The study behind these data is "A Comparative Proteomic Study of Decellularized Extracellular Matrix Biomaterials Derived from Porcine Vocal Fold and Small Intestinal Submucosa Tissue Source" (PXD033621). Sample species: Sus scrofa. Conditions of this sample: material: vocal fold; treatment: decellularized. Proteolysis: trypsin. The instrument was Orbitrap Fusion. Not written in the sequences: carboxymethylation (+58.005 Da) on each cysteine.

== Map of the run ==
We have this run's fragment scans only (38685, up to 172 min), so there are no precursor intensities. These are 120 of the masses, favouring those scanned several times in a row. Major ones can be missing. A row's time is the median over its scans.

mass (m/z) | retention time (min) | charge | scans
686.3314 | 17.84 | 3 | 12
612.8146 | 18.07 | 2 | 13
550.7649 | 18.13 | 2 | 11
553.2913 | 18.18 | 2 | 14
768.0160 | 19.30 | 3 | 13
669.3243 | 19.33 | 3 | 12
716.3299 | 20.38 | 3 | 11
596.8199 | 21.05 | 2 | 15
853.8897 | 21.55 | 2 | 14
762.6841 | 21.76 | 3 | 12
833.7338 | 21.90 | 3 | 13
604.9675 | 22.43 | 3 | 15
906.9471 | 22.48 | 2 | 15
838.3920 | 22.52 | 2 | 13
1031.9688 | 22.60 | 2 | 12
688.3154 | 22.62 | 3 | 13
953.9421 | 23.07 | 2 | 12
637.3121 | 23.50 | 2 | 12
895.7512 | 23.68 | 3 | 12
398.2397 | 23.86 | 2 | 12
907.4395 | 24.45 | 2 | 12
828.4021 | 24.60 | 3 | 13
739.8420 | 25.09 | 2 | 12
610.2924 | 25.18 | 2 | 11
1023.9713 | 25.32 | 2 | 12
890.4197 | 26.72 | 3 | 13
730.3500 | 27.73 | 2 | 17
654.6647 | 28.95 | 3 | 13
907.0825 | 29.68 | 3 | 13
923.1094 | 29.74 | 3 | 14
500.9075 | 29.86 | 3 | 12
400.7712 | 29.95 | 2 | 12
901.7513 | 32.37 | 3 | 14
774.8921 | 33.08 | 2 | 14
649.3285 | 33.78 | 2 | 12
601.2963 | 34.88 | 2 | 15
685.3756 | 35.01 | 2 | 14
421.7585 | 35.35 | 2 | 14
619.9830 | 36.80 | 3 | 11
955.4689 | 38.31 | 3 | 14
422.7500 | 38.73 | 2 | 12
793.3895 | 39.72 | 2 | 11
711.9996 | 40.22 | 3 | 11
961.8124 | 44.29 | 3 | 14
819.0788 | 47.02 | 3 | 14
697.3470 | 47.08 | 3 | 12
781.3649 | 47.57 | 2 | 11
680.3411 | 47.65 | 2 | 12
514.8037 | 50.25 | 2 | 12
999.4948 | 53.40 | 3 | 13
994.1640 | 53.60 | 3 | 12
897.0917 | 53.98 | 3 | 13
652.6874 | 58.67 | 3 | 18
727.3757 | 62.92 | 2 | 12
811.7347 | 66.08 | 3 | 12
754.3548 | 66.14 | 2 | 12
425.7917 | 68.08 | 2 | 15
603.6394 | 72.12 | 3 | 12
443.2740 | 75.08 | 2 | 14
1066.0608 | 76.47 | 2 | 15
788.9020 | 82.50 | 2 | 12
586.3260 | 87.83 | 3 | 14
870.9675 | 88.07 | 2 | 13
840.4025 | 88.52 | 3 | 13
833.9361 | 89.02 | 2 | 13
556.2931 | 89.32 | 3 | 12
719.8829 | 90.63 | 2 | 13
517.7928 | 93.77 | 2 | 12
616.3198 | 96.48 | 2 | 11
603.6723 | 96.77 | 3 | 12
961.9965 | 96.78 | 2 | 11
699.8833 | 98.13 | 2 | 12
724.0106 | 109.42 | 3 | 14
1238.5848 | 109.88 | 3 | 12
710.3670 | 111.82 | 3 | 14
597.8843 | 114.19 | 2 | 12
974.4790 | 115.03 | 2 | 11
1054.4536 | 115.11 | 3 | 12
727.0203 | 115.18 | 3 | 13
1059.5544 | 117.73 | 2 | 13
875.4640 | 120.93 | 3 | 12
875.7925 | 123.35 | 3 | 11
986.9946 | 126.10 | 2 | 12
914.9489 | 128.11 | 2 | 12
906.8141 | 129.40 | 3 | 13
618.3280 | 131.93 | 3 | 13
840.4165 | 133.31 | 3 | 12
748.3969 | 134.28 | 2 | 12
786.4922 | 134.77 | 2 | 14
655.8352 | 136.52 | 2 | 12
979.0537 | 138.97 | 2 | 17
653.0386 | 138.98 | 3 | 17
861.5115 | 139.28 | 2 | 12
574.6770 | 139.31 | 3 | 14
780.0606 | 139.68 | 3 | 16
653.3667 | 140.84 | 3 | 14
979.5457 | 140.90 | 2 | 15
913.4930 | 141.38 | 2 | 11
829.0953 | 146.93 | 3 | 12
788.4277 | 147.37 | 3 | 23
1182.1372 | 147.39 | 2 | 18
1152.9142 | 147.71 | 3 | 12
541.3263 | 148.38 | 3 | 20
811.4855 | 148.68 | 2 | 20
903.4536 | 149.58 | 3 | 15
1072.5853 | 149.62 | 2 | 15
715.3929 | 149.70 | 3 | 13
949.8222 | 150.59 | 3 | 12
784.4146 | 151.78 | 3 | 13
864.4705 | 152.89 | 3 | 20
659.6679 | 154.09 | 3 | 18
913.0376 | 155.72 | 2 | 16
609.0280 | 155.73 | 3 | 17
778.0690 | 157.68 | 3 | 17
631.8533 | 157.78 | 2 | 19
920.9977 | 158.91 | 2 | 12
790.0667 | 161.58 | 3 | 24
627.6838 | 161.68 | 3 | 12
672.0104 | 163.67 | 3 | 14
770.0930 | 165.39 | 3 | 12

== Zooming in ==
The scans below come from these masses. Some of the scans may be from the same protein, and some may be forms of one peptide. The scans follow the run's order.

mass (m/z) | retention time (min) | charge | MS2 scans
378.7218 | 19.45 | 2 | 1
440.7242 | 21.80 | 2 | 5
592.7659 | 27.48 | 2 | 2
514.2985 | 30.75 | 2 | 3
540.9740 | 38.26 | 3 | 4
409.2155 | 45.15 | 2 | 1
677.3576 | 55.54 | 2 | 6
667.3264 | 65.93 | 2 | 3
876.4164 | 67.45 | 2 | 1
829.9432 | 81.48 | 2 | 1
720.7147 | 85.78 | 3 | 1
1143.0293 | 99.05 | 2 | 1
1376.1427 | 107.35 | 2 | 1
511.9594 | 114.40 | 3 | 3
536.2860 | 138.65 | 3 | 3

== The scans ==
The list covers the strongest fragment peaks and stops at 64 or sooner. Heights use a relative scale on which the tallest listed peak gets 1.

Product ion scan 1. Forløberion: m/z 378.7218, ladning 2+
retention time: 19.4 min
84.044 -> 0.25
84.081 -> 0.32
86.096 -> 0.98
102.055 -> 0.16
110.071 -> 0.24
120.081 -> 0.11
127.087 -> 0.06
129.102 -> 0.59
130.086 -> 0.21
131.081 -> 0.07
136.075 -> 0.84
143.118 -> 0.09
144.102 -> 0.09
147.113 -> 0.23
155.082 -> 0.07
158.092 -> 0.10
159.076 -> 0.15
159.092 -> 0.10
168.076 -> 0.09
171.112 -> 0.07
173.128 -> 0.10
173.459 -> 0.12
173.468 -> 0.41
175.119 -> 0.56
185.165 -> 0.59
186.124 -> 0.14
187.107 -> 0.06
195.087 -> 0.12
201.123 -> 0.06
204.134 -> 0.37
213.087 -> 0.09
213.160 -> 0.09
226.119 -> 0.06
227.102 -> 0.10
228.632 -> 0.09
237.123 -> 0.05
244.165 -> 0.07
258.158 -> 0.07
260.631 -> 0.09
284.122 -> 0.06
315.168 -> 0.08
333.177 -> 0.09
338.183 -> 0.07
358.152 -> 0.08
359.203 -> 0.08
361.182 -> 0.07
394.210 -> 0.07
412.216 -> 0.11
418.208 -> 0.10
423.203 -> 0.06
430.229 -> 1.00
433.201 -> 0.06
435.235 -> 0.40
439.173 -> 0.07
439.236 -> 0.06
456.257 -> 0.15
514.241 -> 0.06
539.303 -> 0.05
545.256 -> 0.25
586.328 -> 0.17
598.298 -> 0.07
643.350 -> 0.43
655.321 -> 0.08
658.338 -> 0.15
Possible peptides:
#1 LGREGPK | moderate, 80%
From: Tubulin polyglutamylase TTLL4 (A0A8D1P250), if the peptide is right
Identified fragments: 84.044 = imm. E-H2O, 84.081 = imm. K-NH3, 86.096 = imm. L/I, 102.055 = imm. E, 129.102 = y1-H2O, 130.086 = y1-NH3, 143.118 = a2, 147.113 = y1, 171.112 = b2, 228.632 = b4(2+), 244.165 = y2, 284.122 = internal EGP, 412.216 = y4-H2O, 430.229 = y4, 456.257 = b4, 586.328 = y5, 643.350 = y6

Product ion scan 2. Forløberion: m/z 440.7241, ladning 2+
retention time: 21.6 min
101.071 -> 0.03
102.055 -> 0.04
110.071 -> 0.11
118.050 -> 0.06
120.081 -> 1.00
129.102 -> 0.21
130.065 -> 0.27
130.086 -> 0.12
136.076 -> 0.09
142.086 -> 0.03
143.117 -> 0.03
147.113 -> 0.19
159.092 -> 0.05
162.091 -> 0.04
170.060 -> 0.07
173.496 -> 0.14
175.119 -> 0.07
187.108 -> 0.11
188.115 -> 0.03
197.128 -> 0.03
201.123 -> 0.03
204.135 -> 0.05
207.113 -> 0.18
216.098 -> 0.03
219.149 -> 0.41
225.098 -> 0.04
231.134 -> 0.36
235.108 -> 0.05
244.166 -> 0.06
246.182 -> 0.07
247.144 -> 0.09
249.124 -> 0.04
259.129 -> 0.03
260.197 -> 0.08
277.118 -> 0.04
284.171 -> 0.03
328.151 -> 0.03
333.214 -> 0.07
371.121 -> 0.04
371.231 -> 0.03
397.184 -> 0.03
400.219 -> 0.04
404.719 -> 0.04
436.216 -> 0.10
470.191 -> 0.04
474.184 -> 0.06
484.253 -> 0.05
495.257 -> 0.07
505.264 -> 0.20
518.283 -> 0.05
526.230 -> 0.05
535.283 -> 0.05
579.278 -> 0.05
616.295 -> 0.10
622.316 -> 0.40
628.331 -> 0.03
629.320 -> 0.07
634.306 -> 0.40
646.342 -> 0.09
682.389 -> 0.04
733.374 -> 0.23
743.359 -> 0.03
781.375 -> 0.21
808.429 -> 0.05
Possible peptides:
#1 VFEGDSVK | very strong, 99%
From: Myotilin (MYOT, A0A8D1LJR6)
Identified fragments: 102.055 = imm. E, 120.081 = imm. F, 129.102 = y1-H2O, 130.086 = y1-NH3, 147.113 = y1, 187.108 = internal SV, 219.149 = a2, 246.182 = y2, 247.144 = b2, 249.124 = internal FE-CO, 277.118 = internal FE, 333.214 = y3, 505.264 = y5, 616.295 = y6-H2O, 634.306 = y6, 781.375 = y7

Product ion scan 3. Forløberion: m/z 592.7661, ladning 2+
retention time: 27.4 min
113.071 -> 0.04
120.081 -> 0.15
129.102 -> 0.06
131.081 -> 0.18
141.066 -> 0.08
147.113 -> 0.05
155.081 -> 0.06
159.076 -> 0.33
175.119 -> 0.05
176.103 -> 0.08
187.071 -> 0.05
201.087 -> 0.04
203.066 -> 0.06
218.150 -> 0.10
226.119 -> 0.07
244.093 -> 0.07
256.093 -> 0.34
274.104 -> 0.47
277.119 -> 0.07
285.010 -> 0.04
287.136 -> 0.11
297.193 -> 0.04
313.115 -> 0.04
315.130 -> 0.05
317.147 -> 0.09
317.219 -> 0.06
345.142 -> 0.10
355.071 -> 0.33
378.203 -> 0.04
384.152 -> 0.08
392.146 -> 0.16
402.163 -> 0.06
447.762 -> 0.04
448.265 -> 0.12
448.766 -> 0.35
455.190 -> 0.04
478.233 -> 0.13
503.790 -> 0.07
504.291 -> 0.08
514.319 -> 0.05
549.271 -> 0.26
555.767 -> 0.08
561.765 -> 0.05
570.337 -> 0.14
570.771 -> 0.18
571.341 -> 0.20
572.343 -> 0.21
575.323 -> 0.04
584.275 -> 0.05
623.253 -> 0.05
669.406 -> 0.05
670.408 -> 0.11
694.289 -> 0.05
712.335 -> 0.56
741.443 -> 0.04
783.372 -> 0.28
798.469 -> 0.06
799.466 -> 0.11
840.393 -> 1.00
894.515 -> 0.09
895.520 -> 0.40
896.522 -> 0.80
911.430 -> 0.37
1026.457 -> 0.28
Possible peptides:
#1 ASDAGAYACVAK | very strong, 99%
From: Myotilin (MYOT, A0A8D1LJR6)
Identified fragments: 129.102 = y1-H2O, 131.081 = a2, 141.066 = b2-H2O, 147.113 = y1, 159.076 = b2, 187.071 = internal DA, 203.066 = internal SD, 218.150 = y2, 244.093 = internal DAG, 256.093 = b3-H2O, 274.104 = b3, 315.130 = internal DAGA, 317.147 = a4, 317.219 = y3, 345.142 = b4, 384.152 = b5-H2O, 402.163 = b5, 455.190 = b6-H2O, 478.233 = y4, 549.271 = y5, 712.335 = y6, 783.372 = y7, 840.393 = y8, 911.430 = y9, 1026.457 = y10

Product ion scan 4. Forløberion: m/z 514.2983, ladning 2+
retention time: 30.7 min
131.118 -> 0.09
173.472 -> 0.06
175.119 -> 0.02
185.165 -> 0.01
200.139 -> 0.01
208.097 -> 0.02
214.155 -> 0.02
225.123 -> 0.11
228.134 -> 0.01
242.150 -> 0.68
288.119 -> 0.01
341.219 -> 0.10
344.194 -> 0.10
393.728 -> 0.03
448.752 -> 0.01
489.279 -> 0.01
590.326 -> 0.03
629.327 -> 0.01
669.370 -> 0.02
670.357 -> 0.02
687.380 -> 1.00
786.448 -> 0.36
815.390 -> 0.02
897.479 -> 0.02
Possible peptides:
#1 LQVPTSQVR | very strong, 99%
From: Myotilin (MYOT, A0A8D1LJR6)
Identified fragments: 175.119 = y1, 200.139 = internal QV-CO, 214.155 = a2, 225.123 = b2-NH3, 228.134 = internal QV, 242.150 = b2, 341.219 = b3, 344.194 = y6(2+), 393.728 = y7(2+), 448.752 = y8-H2O(2+), 489.279 = y4, 590.326 = y5, 669.370 = y6-H2O, 670.357 = y6-NH3, 687.380 = y6, 786.448 = y7, 897.479 = y8-NH3

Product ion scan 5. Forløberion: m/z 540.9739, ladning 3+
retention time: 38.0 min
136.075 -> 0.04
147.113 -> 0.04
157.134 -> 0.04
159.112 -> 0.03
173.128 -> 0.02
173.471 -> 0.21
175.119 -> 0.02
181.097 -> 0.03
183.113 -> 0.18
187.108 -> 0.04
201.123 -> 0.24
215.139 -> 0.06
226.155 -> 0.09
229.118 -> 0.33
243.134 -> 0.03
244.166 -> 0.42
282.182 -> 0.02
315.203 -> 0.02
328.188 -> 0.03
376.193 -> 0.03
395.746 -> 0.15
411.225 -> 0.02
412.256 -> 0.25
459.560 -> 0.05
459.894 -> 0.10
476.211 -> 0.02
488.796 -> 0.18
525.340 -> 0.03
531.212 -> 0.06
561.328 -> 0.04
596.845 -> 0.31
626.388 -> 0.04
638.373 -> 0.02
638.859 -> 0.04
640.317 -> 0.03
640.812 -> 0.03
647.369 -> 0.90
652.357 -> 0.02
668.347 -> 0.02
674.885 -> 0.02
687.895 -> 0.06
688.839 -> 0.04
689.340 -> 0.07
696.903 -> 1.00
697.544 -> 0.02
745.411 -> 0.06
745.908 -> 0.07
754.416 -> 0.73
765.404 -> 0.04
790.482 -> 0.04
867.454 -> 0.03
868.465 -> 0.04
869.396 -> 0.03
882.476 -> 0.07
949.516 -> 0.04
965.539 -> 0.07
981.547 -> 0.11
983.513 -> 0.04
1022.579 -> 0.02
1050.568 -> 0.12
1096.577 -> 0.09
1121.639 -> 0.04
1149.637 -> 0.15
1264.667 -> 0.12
Possible peptides:
#1 LDVTARPNQTLPAPK | very strong, 99%
From: Myotilin (MYOT, A0A8D1LJR6)
Identified fragments: 147.113 = y1, 201.123 = a2, 215.139 = internal TL, 226.155 = y2-H2O, 229.118 = b2, 244.166 = y2, 282.182 = internal LPA, 315.203 = y3, 328.188 = b3, 411.225 = b4-H2O, 412.256 = y4, 525.340 = y5, 561.328 = y10(2+), 596.845 = y11(2+), 626.388 = y6, 638.859 = y12-NH3(2+), 647.369 = y12(2+), 687.895 = y13-H2O(2+), 696.903 = y13(2+), 745.411 = y14-H2O(2+), 745.908 = y14-NH3(2+), 754.416 = y14(2+), 965.539 = y9, 1096.577 = b10, 1121.639 = y10

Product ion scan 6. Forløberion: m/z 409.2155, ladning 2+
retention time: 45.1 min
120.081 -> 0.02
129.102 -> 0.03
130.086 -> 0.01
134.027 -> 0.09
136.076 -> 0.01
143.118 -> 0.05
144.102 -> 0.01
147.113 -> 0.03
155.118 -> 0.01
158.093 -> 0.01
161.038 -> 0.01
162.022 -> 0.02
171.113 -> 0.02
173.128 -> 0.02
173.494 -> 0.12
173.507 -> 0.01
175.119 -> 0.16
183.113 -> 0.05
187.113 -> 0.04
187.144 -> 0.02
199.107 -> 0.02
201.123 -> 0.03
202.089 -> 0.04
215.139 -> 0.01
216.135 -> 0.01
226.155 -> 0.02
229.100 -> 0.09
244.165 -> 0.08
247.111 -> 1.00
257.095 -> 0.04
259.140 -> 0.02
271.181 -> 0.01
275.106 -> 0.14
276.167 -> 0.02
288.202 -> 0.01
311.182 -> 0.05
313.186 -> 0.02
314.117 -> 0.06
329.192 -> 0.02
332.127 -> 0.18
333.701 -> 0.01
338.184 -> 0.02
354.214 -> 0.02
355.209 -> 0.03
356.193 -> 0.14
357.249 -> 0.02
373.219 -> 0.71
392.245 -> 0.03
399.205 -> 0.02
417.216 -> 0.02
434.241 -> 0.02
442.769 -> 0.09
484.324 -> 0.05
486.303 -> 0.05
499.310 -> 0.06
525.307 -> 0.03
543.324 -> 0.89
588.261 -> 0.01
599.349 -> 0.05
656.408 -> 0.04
Possible peptides:
#1 CLGIPTR | very strong, 99%
From: Protein-glutamine gamma-glutamyltransferase 2 (TGM2, A0A8D1U9A1)
Identified fragments: 134.027 = a1, 143.118 = internal LG-CO, 158.093 = y1-NH3, 171.113 = internal LG, 175.119 = y1, 199.107 = internal PT, 247.111 = a2, 257.095 = b2-H2O, 259.140 = y2-NH3, 275.106 = b2, 276.167 = y2, 314.117 = b3-H2O, 332.127 = b3, 355.209 = y3-H2O, 356.193 = y3-NH3, 373.219 = y3, 486.303 = y4, 543.324 = y5, 656.408 = y6

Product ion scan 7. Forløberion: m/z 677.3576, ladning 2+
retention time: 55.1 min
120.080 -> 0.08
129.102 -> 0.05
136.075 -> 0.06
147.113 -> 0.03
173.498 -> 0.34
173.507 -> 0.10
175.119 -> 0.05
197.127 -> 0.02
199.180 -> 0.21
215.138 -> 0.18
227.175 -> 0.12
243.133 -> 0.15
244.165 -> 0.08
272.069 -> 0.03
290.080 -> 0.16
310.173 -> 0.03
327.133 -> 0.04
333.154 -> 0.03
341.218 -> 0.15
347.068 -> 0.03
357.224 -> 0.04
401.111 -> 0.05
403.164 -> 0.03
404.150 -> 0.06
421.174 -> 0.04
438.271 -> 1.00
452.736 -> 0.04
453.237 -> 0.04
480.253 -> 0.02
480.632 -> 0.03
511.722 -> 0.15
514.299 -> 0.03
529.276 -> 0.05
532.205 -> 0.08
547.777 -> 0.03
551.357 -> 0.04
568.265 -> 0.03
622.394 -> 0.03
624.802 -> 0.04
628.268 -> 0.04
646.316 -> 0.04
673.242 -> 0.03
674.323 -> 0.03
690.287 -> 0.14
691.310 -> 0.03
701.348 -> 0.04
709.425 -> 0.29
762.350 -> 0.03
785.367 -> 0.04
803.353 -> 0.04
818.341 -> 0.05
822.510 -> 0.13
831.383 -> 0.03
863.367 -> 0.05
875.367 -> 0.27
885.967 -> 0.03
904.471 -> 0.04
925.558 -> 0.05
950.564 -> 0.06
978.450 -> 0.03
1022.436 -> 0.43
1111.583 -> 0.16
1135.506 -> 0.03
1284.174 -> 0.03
Possible peptides:
#1 LECQISAIPPPK | very strong, 99%
From: Myotilin (MYOT, A0A8D1LJR6)
Identified fragments: 129.102 = y1-H2O, 147.113 = y1, 215.138 = a2, 243.133 = b2, 244.165 = y2, 290.080 = internal CQ, 341.218 = y3, 403.164 = internal CQI, 404.150 = b3, 438.271 = y4, 532.205 = b4, 547.777 = y10-NH3(2+), 551.357 = y5, 622.394 = y6, 628.268 = b5-NH3, 709.425 = y7, 803.353 = b7, 822.510 = y8, 950.564 = y9, 1111.583 = y10

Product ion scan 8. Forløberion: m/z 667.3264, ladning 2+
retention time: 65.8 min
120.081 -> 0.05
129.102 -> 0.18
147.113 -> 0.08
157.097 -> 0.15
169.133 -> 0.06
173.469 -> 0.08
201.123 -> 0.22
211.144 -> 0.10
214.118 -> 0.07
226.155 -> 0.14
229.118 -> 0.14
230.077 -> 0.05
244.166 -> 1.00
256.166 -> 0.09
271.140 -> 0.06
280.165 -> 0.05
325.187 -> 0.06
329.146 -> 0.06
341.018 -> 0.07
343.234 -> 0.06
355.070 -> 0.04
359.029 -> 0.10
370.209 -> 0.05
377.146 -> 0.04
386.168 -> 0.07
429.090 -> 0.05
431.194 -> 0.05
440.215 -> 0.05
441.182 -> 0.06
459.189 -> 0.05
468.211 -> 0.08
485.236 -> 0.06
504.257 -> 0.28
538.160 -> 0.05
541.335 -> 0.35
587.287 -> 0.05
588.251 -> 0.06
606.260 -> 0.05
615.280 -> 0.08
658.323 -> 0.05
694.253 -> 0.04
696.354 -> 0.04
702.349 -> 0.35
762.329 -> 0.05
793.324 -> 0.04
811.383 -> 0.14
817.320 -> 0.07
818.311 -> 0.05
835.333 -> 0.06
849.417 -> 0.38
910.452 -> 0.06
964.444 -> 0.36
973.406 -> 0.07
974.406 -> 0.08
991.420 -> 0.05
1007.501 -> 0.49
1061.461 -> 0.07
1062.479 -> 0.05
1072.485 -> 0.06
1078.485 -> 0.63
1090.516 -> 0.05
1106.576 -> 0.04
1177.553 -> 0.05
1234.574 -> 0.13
Possible peptides:
#1 VGVNDFCPTVPK | very strong, 99%
From: Asporin (ASPN, A0A8D1VZA0)
Identified fragments: 120.081 = imm. F, 129.102 = a2, 147.113 = y1, 157.097 = b2, 201.123 = internal TV, 214.118 = internal VN, 226.155 = y2-H2O, 230.077 = internal ND, 244.166 = y2, 256.166 = b3, 271.140 = internal GVN, 329.146 = internal VND, 343.234 = y3, 370.209 = b4, 377.146 = internal NDF, 386.168 = internal GVND, 459.189 = internal CPTV, 468.211 = b5-NH3, 485.236 = b5, 538.160 = internal NDFC, 541.335 = y5, 615.280 = b6-NH3, 658.323 = precursor-H2O(2+), 702.349 = y6, 793.324 = b7, 849.417 = y7, 964.444 = y8, 973.406 = b9-H2O, 974.406 = b9-H2O+i, 991.420 = b9, 1061.461 = y9-NH3, 1072.485 = b10-H2O, 1078.485 = y9, 1177.553 = y10, 1234.574 = y11

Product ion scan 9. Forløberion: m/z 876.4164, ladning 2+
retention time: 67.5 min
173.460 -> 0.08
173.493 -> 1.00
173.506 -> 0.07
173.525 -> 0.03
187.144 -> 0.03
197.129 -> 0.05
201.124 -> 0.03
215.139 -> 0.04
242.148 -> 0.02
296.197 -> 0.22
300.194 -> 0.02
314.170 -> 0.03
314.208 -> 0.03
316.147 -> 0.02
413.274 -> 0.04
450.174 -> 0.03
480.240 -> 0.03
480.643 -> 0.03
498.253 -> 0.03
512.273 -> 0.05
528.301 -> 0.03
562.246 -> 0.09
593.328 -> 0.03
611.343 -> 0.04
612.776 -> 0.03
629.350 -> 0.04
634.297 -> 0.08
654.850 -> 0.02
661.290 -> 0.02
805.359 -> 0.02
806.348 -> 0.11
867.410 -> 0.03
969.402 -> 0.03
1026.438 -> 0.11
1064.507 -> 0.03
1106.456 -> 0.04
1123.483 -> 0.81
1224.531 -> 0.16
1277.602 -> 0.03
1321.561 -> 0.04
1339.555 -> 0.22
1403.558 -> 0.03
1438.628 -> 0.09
Possible peptides:
#1 LTVVDTPGYGDAINCR | very strong, 99%
From: Septin-2 (SEPTIN2, A0A287BJ05)
Identified fragments: 187.144 = a2, 197.129 = b2-H2O, 201.124 = internal TV, 215.139 = b2, 296.197 = b3-H2O, 300.194 = internal TVV, 314.170 = internal VVD, 314.208 = b3, 413.274 = b4, 450.174 = y3, 528.301 = b5, 562.246 = y10(2+), 611.343 = b6-H2O, 612.776 = y11(2+), 629.350 = b6, 634.297 = y5, 806.348 = y7, 867.410 = precursor-H2O(2+), 969.402 = y8, 1026.438 = y9, 1106.456 = y10-NH3, 1123.483 = y10, 1224.531 = y11, 1321.561 = y12-H2O, 1339.555 = y12, 1438.628 = y13

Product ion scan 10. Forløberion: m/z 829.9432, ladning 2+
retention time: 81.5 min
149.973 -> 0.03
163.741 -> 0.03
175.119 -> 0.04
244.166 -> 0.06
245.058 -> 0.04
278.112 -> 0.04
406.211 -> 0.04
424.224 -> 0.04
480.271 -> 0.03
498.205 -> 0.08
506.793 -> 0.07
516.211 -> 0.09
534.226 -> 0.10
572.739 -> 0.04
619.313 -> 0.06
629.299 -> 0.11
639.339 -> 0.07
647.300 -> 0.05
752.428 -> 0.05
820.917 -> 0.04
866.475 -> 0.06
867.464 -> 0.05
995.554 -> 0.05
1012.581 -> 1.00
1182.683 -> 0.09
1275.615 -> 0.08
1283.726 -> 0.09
Possible peptides:
#1 CTLTGIPQTQALLNK | strong, 90%
From: Protein transport protein Sec24A isoform 1 (A0A480Y328)
Identified fragments: 245.058 = b2-H2O, 506.793 = y9(2+), 516.211 = b5-H2O, 534.226 = b5, 619.313 = a6, 629.299 = b6-H2O, 647.300 = b6, 995.554 = y9-NH3, 1012.581 = y9, 1182.683 = y11, 1283.726 = y12

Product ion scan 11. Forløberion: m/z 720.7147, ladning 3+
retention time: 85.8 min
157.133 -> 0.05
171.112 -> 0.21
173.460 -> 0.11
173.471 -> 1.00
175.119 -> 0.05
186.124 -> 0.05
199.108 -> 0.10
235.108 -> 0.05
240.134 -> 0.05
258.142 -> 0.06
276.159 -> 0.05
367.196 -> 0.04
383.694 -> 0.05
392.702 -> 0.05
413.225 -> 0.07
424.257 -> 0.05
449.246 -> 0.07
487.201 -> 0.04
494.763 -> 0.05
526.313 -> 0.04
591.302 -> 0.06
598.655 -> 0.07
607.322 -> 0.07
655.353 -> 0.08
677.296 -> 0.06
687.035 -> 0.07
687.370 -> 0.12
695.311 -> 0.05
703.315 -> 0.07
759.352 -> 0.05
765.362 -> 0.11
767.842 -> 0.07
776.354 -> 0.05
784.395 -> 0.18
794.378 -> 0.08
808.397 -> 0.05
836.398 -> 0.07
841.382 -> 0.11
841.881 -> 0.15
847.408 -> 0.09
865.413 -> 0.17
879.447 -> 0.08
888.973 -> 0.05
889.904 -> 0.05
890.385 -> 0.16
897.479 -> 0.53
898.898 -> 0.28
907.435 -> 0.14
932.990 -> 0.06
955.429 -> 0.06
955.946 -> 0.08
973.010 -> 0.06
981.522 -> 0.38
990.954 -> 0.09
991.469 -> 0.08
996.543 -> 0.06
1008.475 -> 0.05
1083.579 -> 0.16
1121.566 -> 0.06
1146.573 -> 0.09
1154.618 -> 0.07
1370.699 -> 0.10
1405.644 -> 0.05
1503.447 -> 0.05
Possible peptides:
#1 TPPAPVNLSEASVLEEIHTR | very strong, 99%
From: Muscular LMNA interacting protein (MLIP, I3LDI0)
Identified fragments: 171.112 = a2, 175.119 = y1, 199.108 = b2, 367.196 = b4, 383.694 = y6-H2O(2+), 392.702 = y6(2+), 413.225 = y3, 424.257 = internal PVNL, 449.246 = y7(2+), 526.313 = y4, 655.353 = y5, 687.035 = y19(3+), 687.370 = y19(3+)+i, 784.395 = y6, 897.479 = y7, 932.990 = y17(2+), 973.010 = y18-NH3(2+), 981.522 = y18(2+), 996.543 = y8, 1083.579 = y9, 1146.573 = b12-H2O, 1154.618 = y10, 1370.699 = y12

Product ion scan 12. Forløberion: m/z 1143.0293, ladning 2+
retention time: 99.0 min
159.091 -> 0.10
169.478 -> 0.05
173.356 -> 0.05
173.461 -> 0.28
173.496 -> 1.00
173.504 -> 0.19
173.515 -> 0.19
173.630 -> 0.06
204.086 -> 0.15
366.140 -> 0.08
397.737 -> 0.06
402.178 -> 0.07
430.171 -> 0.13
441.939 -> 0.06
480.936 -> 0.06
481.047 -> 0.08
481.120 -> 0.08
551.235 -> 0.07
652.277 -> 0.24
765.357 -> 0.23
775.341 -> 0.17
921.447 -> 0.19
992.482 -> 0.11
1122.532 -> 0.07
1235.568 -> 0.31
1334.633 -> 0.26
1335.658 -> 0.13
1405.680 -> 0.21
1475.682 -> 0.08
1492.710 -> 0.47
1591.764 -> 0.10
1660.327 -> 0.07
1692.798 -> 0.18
Possible peptides:
#1 DAGWYTVSAVNEAGVITCNTR | very strong, 99%
From: Myotilin (MYOT, A0A8D1LJR6)
Identified fragments: 159.091 = imm. W, 402.178 = a4, 430.171 = b4, 652.277 = y5, 765.357 = y6, 775.341 = b7-H2O, 921.447 = y8, 992.482 = y9, 1235.568 = y11, 1334.633 = y12, 1405.680 = y13, 1475.682 = y14-NH3, 1492.710 = y14, 1591.764 = y15, 1692.798 = y16

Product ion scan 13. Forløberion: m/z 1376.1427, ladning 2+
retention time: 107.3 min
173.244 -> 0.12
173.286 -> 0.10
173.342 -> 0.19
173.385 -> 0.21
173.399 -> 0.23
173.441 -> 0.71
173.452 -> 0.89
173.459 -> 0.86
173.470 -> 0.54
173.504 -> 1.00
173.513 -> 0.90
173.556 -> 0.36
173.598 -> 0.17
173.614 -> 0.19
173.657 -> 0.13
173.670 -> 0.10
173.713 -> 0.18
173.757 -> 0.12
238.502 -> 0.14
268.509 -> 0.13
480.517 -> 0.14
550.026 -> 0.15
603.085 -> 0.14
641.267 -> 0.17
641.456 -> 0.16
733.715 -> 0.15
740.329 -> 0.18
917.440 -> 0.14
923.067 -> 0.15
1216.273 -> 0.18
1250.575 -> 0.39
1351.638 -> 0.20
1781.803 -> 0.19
Possible peptides:
#1 IDATQVEVNPFGETPEGQVVCFDAK | weak, 60%
From: Succinate--CoA ligase [GDP-forming] subunit beta, mitochondrial (SUCLG2, P53590), if the peptide is right
Identified fragments: 641.267 = y5, 740.329 = y6, 1250.575 = y11, 1351.638 = y12, 1781.803 = y16

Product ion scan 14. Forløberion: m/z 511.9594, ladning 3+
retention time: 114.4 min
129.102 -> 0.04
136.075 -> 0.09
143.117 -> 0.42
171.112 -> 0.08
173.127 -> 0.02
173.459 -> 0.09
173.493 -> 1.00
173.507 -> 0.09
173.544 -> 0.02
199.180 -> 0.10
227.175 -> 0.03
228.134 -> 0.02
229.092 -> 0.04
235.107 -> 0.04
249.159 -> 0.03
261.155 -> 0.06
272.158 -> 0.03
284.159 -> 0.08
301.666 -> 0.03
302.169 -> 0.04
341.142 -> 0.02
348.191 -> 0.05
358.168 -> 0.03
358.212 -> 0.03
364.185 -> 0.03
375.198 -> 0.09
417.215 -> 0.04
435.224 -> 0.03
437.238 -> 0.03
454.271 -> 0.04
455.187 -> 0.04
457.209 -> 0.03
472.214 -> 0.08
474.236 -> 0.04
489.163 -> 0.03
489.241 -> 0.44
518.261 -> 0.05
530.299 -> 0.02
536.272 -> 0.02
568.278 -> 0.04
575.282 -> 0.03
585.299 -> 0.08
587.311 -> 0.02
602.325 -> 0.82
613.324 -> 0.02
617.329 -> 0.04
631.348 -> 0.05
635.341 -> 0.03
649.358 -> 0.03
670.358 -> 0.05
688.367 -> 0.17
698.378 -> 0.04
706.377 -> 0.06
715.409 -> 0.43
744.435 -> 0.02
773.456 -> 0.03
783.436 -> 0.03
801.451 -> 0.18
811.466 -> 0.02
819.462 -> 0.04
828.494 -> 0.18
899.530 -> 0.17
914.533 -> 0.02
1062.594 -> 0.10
Possible peptides:
#1 GLTSLYALILNNNK | very strong, 99%
From: Asporin (ASPN, A0A8D1VZA0)
Identified fragments: 129.102 = y1-H2O, 136.075 = imm. Y, 143.117 = a2, 171.112 = b2, 199.180 = internal LI-CO, 227.175 = internal LI, 228.134 = internal LN, 229.092 = internal NN, 235.107 = internal YA, 261.155 = y2, 272.158 = b3, 284.159 = internal LTS-H2O, 301.666 = y5(2+), 302.169 = internal LTS, 348.191 = internal LYA, 358.168 = y3-NH3, 358.212 = y6(2+), 364.185 = internal SLY, 375.198 = y3, 435.224 = internal SLYA, 454.271 = b5-H2O, 472.214 = y4-NH3, 489.241 = y4, 585.299 = y5-NH3, 602.325 = y5, 617.329 = b6-H2O, 635.341 = b6, 688.367 = b7-H2O, 698.378 = y6-NH3, 706.377 = b7, 715.409 = y6, 801.451 = b8-H2O, 811.466 = y7-NH3, 819.462 = b8, 828.494 = y7, 899.530 = y8, 914.533 = b9-H2O, 1062.594 = y9

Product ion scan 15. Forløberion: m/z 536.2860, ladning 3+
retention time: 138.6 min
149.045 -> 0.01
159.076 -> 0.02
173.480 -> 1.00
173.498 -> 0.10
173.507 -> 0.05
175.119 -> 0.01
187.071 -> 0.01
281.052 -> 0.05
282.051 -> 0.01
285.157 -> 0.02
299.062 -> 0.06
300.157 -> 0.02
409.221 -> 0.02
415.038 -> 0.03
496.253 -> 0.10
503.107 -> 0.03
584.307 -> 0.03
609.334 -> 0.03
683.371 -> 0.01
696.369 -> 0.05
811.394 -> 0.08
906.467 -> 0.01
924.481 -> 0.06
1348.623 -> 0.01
Possible peptides:
#1 DALVNAVIDSLSAYR | very strong, 99%
From: Protein transport protein Sec24A isoform 1 (A0A480Y328)
Identified fragments: 159.076 = a2, 175.119 = y1, 187.071 = b2, 285.157 = internal VNA, 300.157 = b3, 409.221 = y3, 496.253 = y4, 584.307 = b6, 609.334 = y5, 683.371 = b7, 696.369 = y6, 811.394 = y7, 906.467 = y8-H2O, 924.481 = y8

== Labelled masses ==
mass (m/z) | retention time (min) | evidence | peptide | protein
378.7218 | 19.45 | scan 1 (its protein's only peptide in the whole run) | LGREGPK (uncertain) | Tubulin polyglutamylase TTLL4 (A0A8D1P250), if the peptide is right (rests on one peptide)
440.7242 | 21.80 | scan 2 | VFEGDSVK | MYOT
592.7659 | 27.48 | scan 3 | ASDAGAYACVAK | MYOT
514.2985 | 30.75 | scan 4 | LQVPTSQVR | MYOT
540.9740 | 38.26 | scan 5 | LDVTARPNQTLPAPK | MYOT
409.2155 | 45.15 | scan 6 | CLGIPTR | TGM2
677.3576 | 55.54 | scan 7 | LECQISAIPPPK | MYOT
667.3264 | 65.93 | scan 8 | VGVNDFCPTVPK | ASPN
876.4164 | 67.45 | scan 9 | LTVVDTPGYGDAINCR | SEPTIN2
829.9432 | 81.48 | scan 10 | CTLTGIPQTQALLNK | Protein transport protein Sec24A isoform 1 (A0A480Y328)
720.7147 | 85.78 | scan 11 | TPPAPVNLSEASVLEEIHTR | MLIP
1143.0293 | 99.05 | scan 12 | DAGWYTVSAVNEAGVITCNTR | MYOT
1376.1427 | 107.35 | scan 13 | IDATQVEVNPFGETPEGQVVCFDAK (uncertain) | SUCLG2, if the peptide is right
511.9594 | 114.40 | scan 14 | GLTSLYALILNNNK | ASPN
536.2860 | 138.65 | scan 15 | DALVNAVIDSLSAYR | Protein transport protein Sec24A isoform 1 (A0A480Y328)

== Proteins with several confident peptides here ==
- Scans 2, 3, 4, 5, 7 and 12: 6 peptides of Myotilin (MYOT, A0A8D1LJR6). These scans cover residues 358-366, 453-464, 498-517 and 555-590 of its 636 residues.
- Scans 8 and 14: 2 peptides of Asporin (ASPN, A0A8D1VZA0). These scans cover residues 114-127 and 317-328 of its 370 residues.
- Scans 10 and 15: 2 peptides of Protein transport protein Sec24A isoform 1 (A0A480Y328). These scans cover residues 439-453 and 916-930 of its 1144 residues.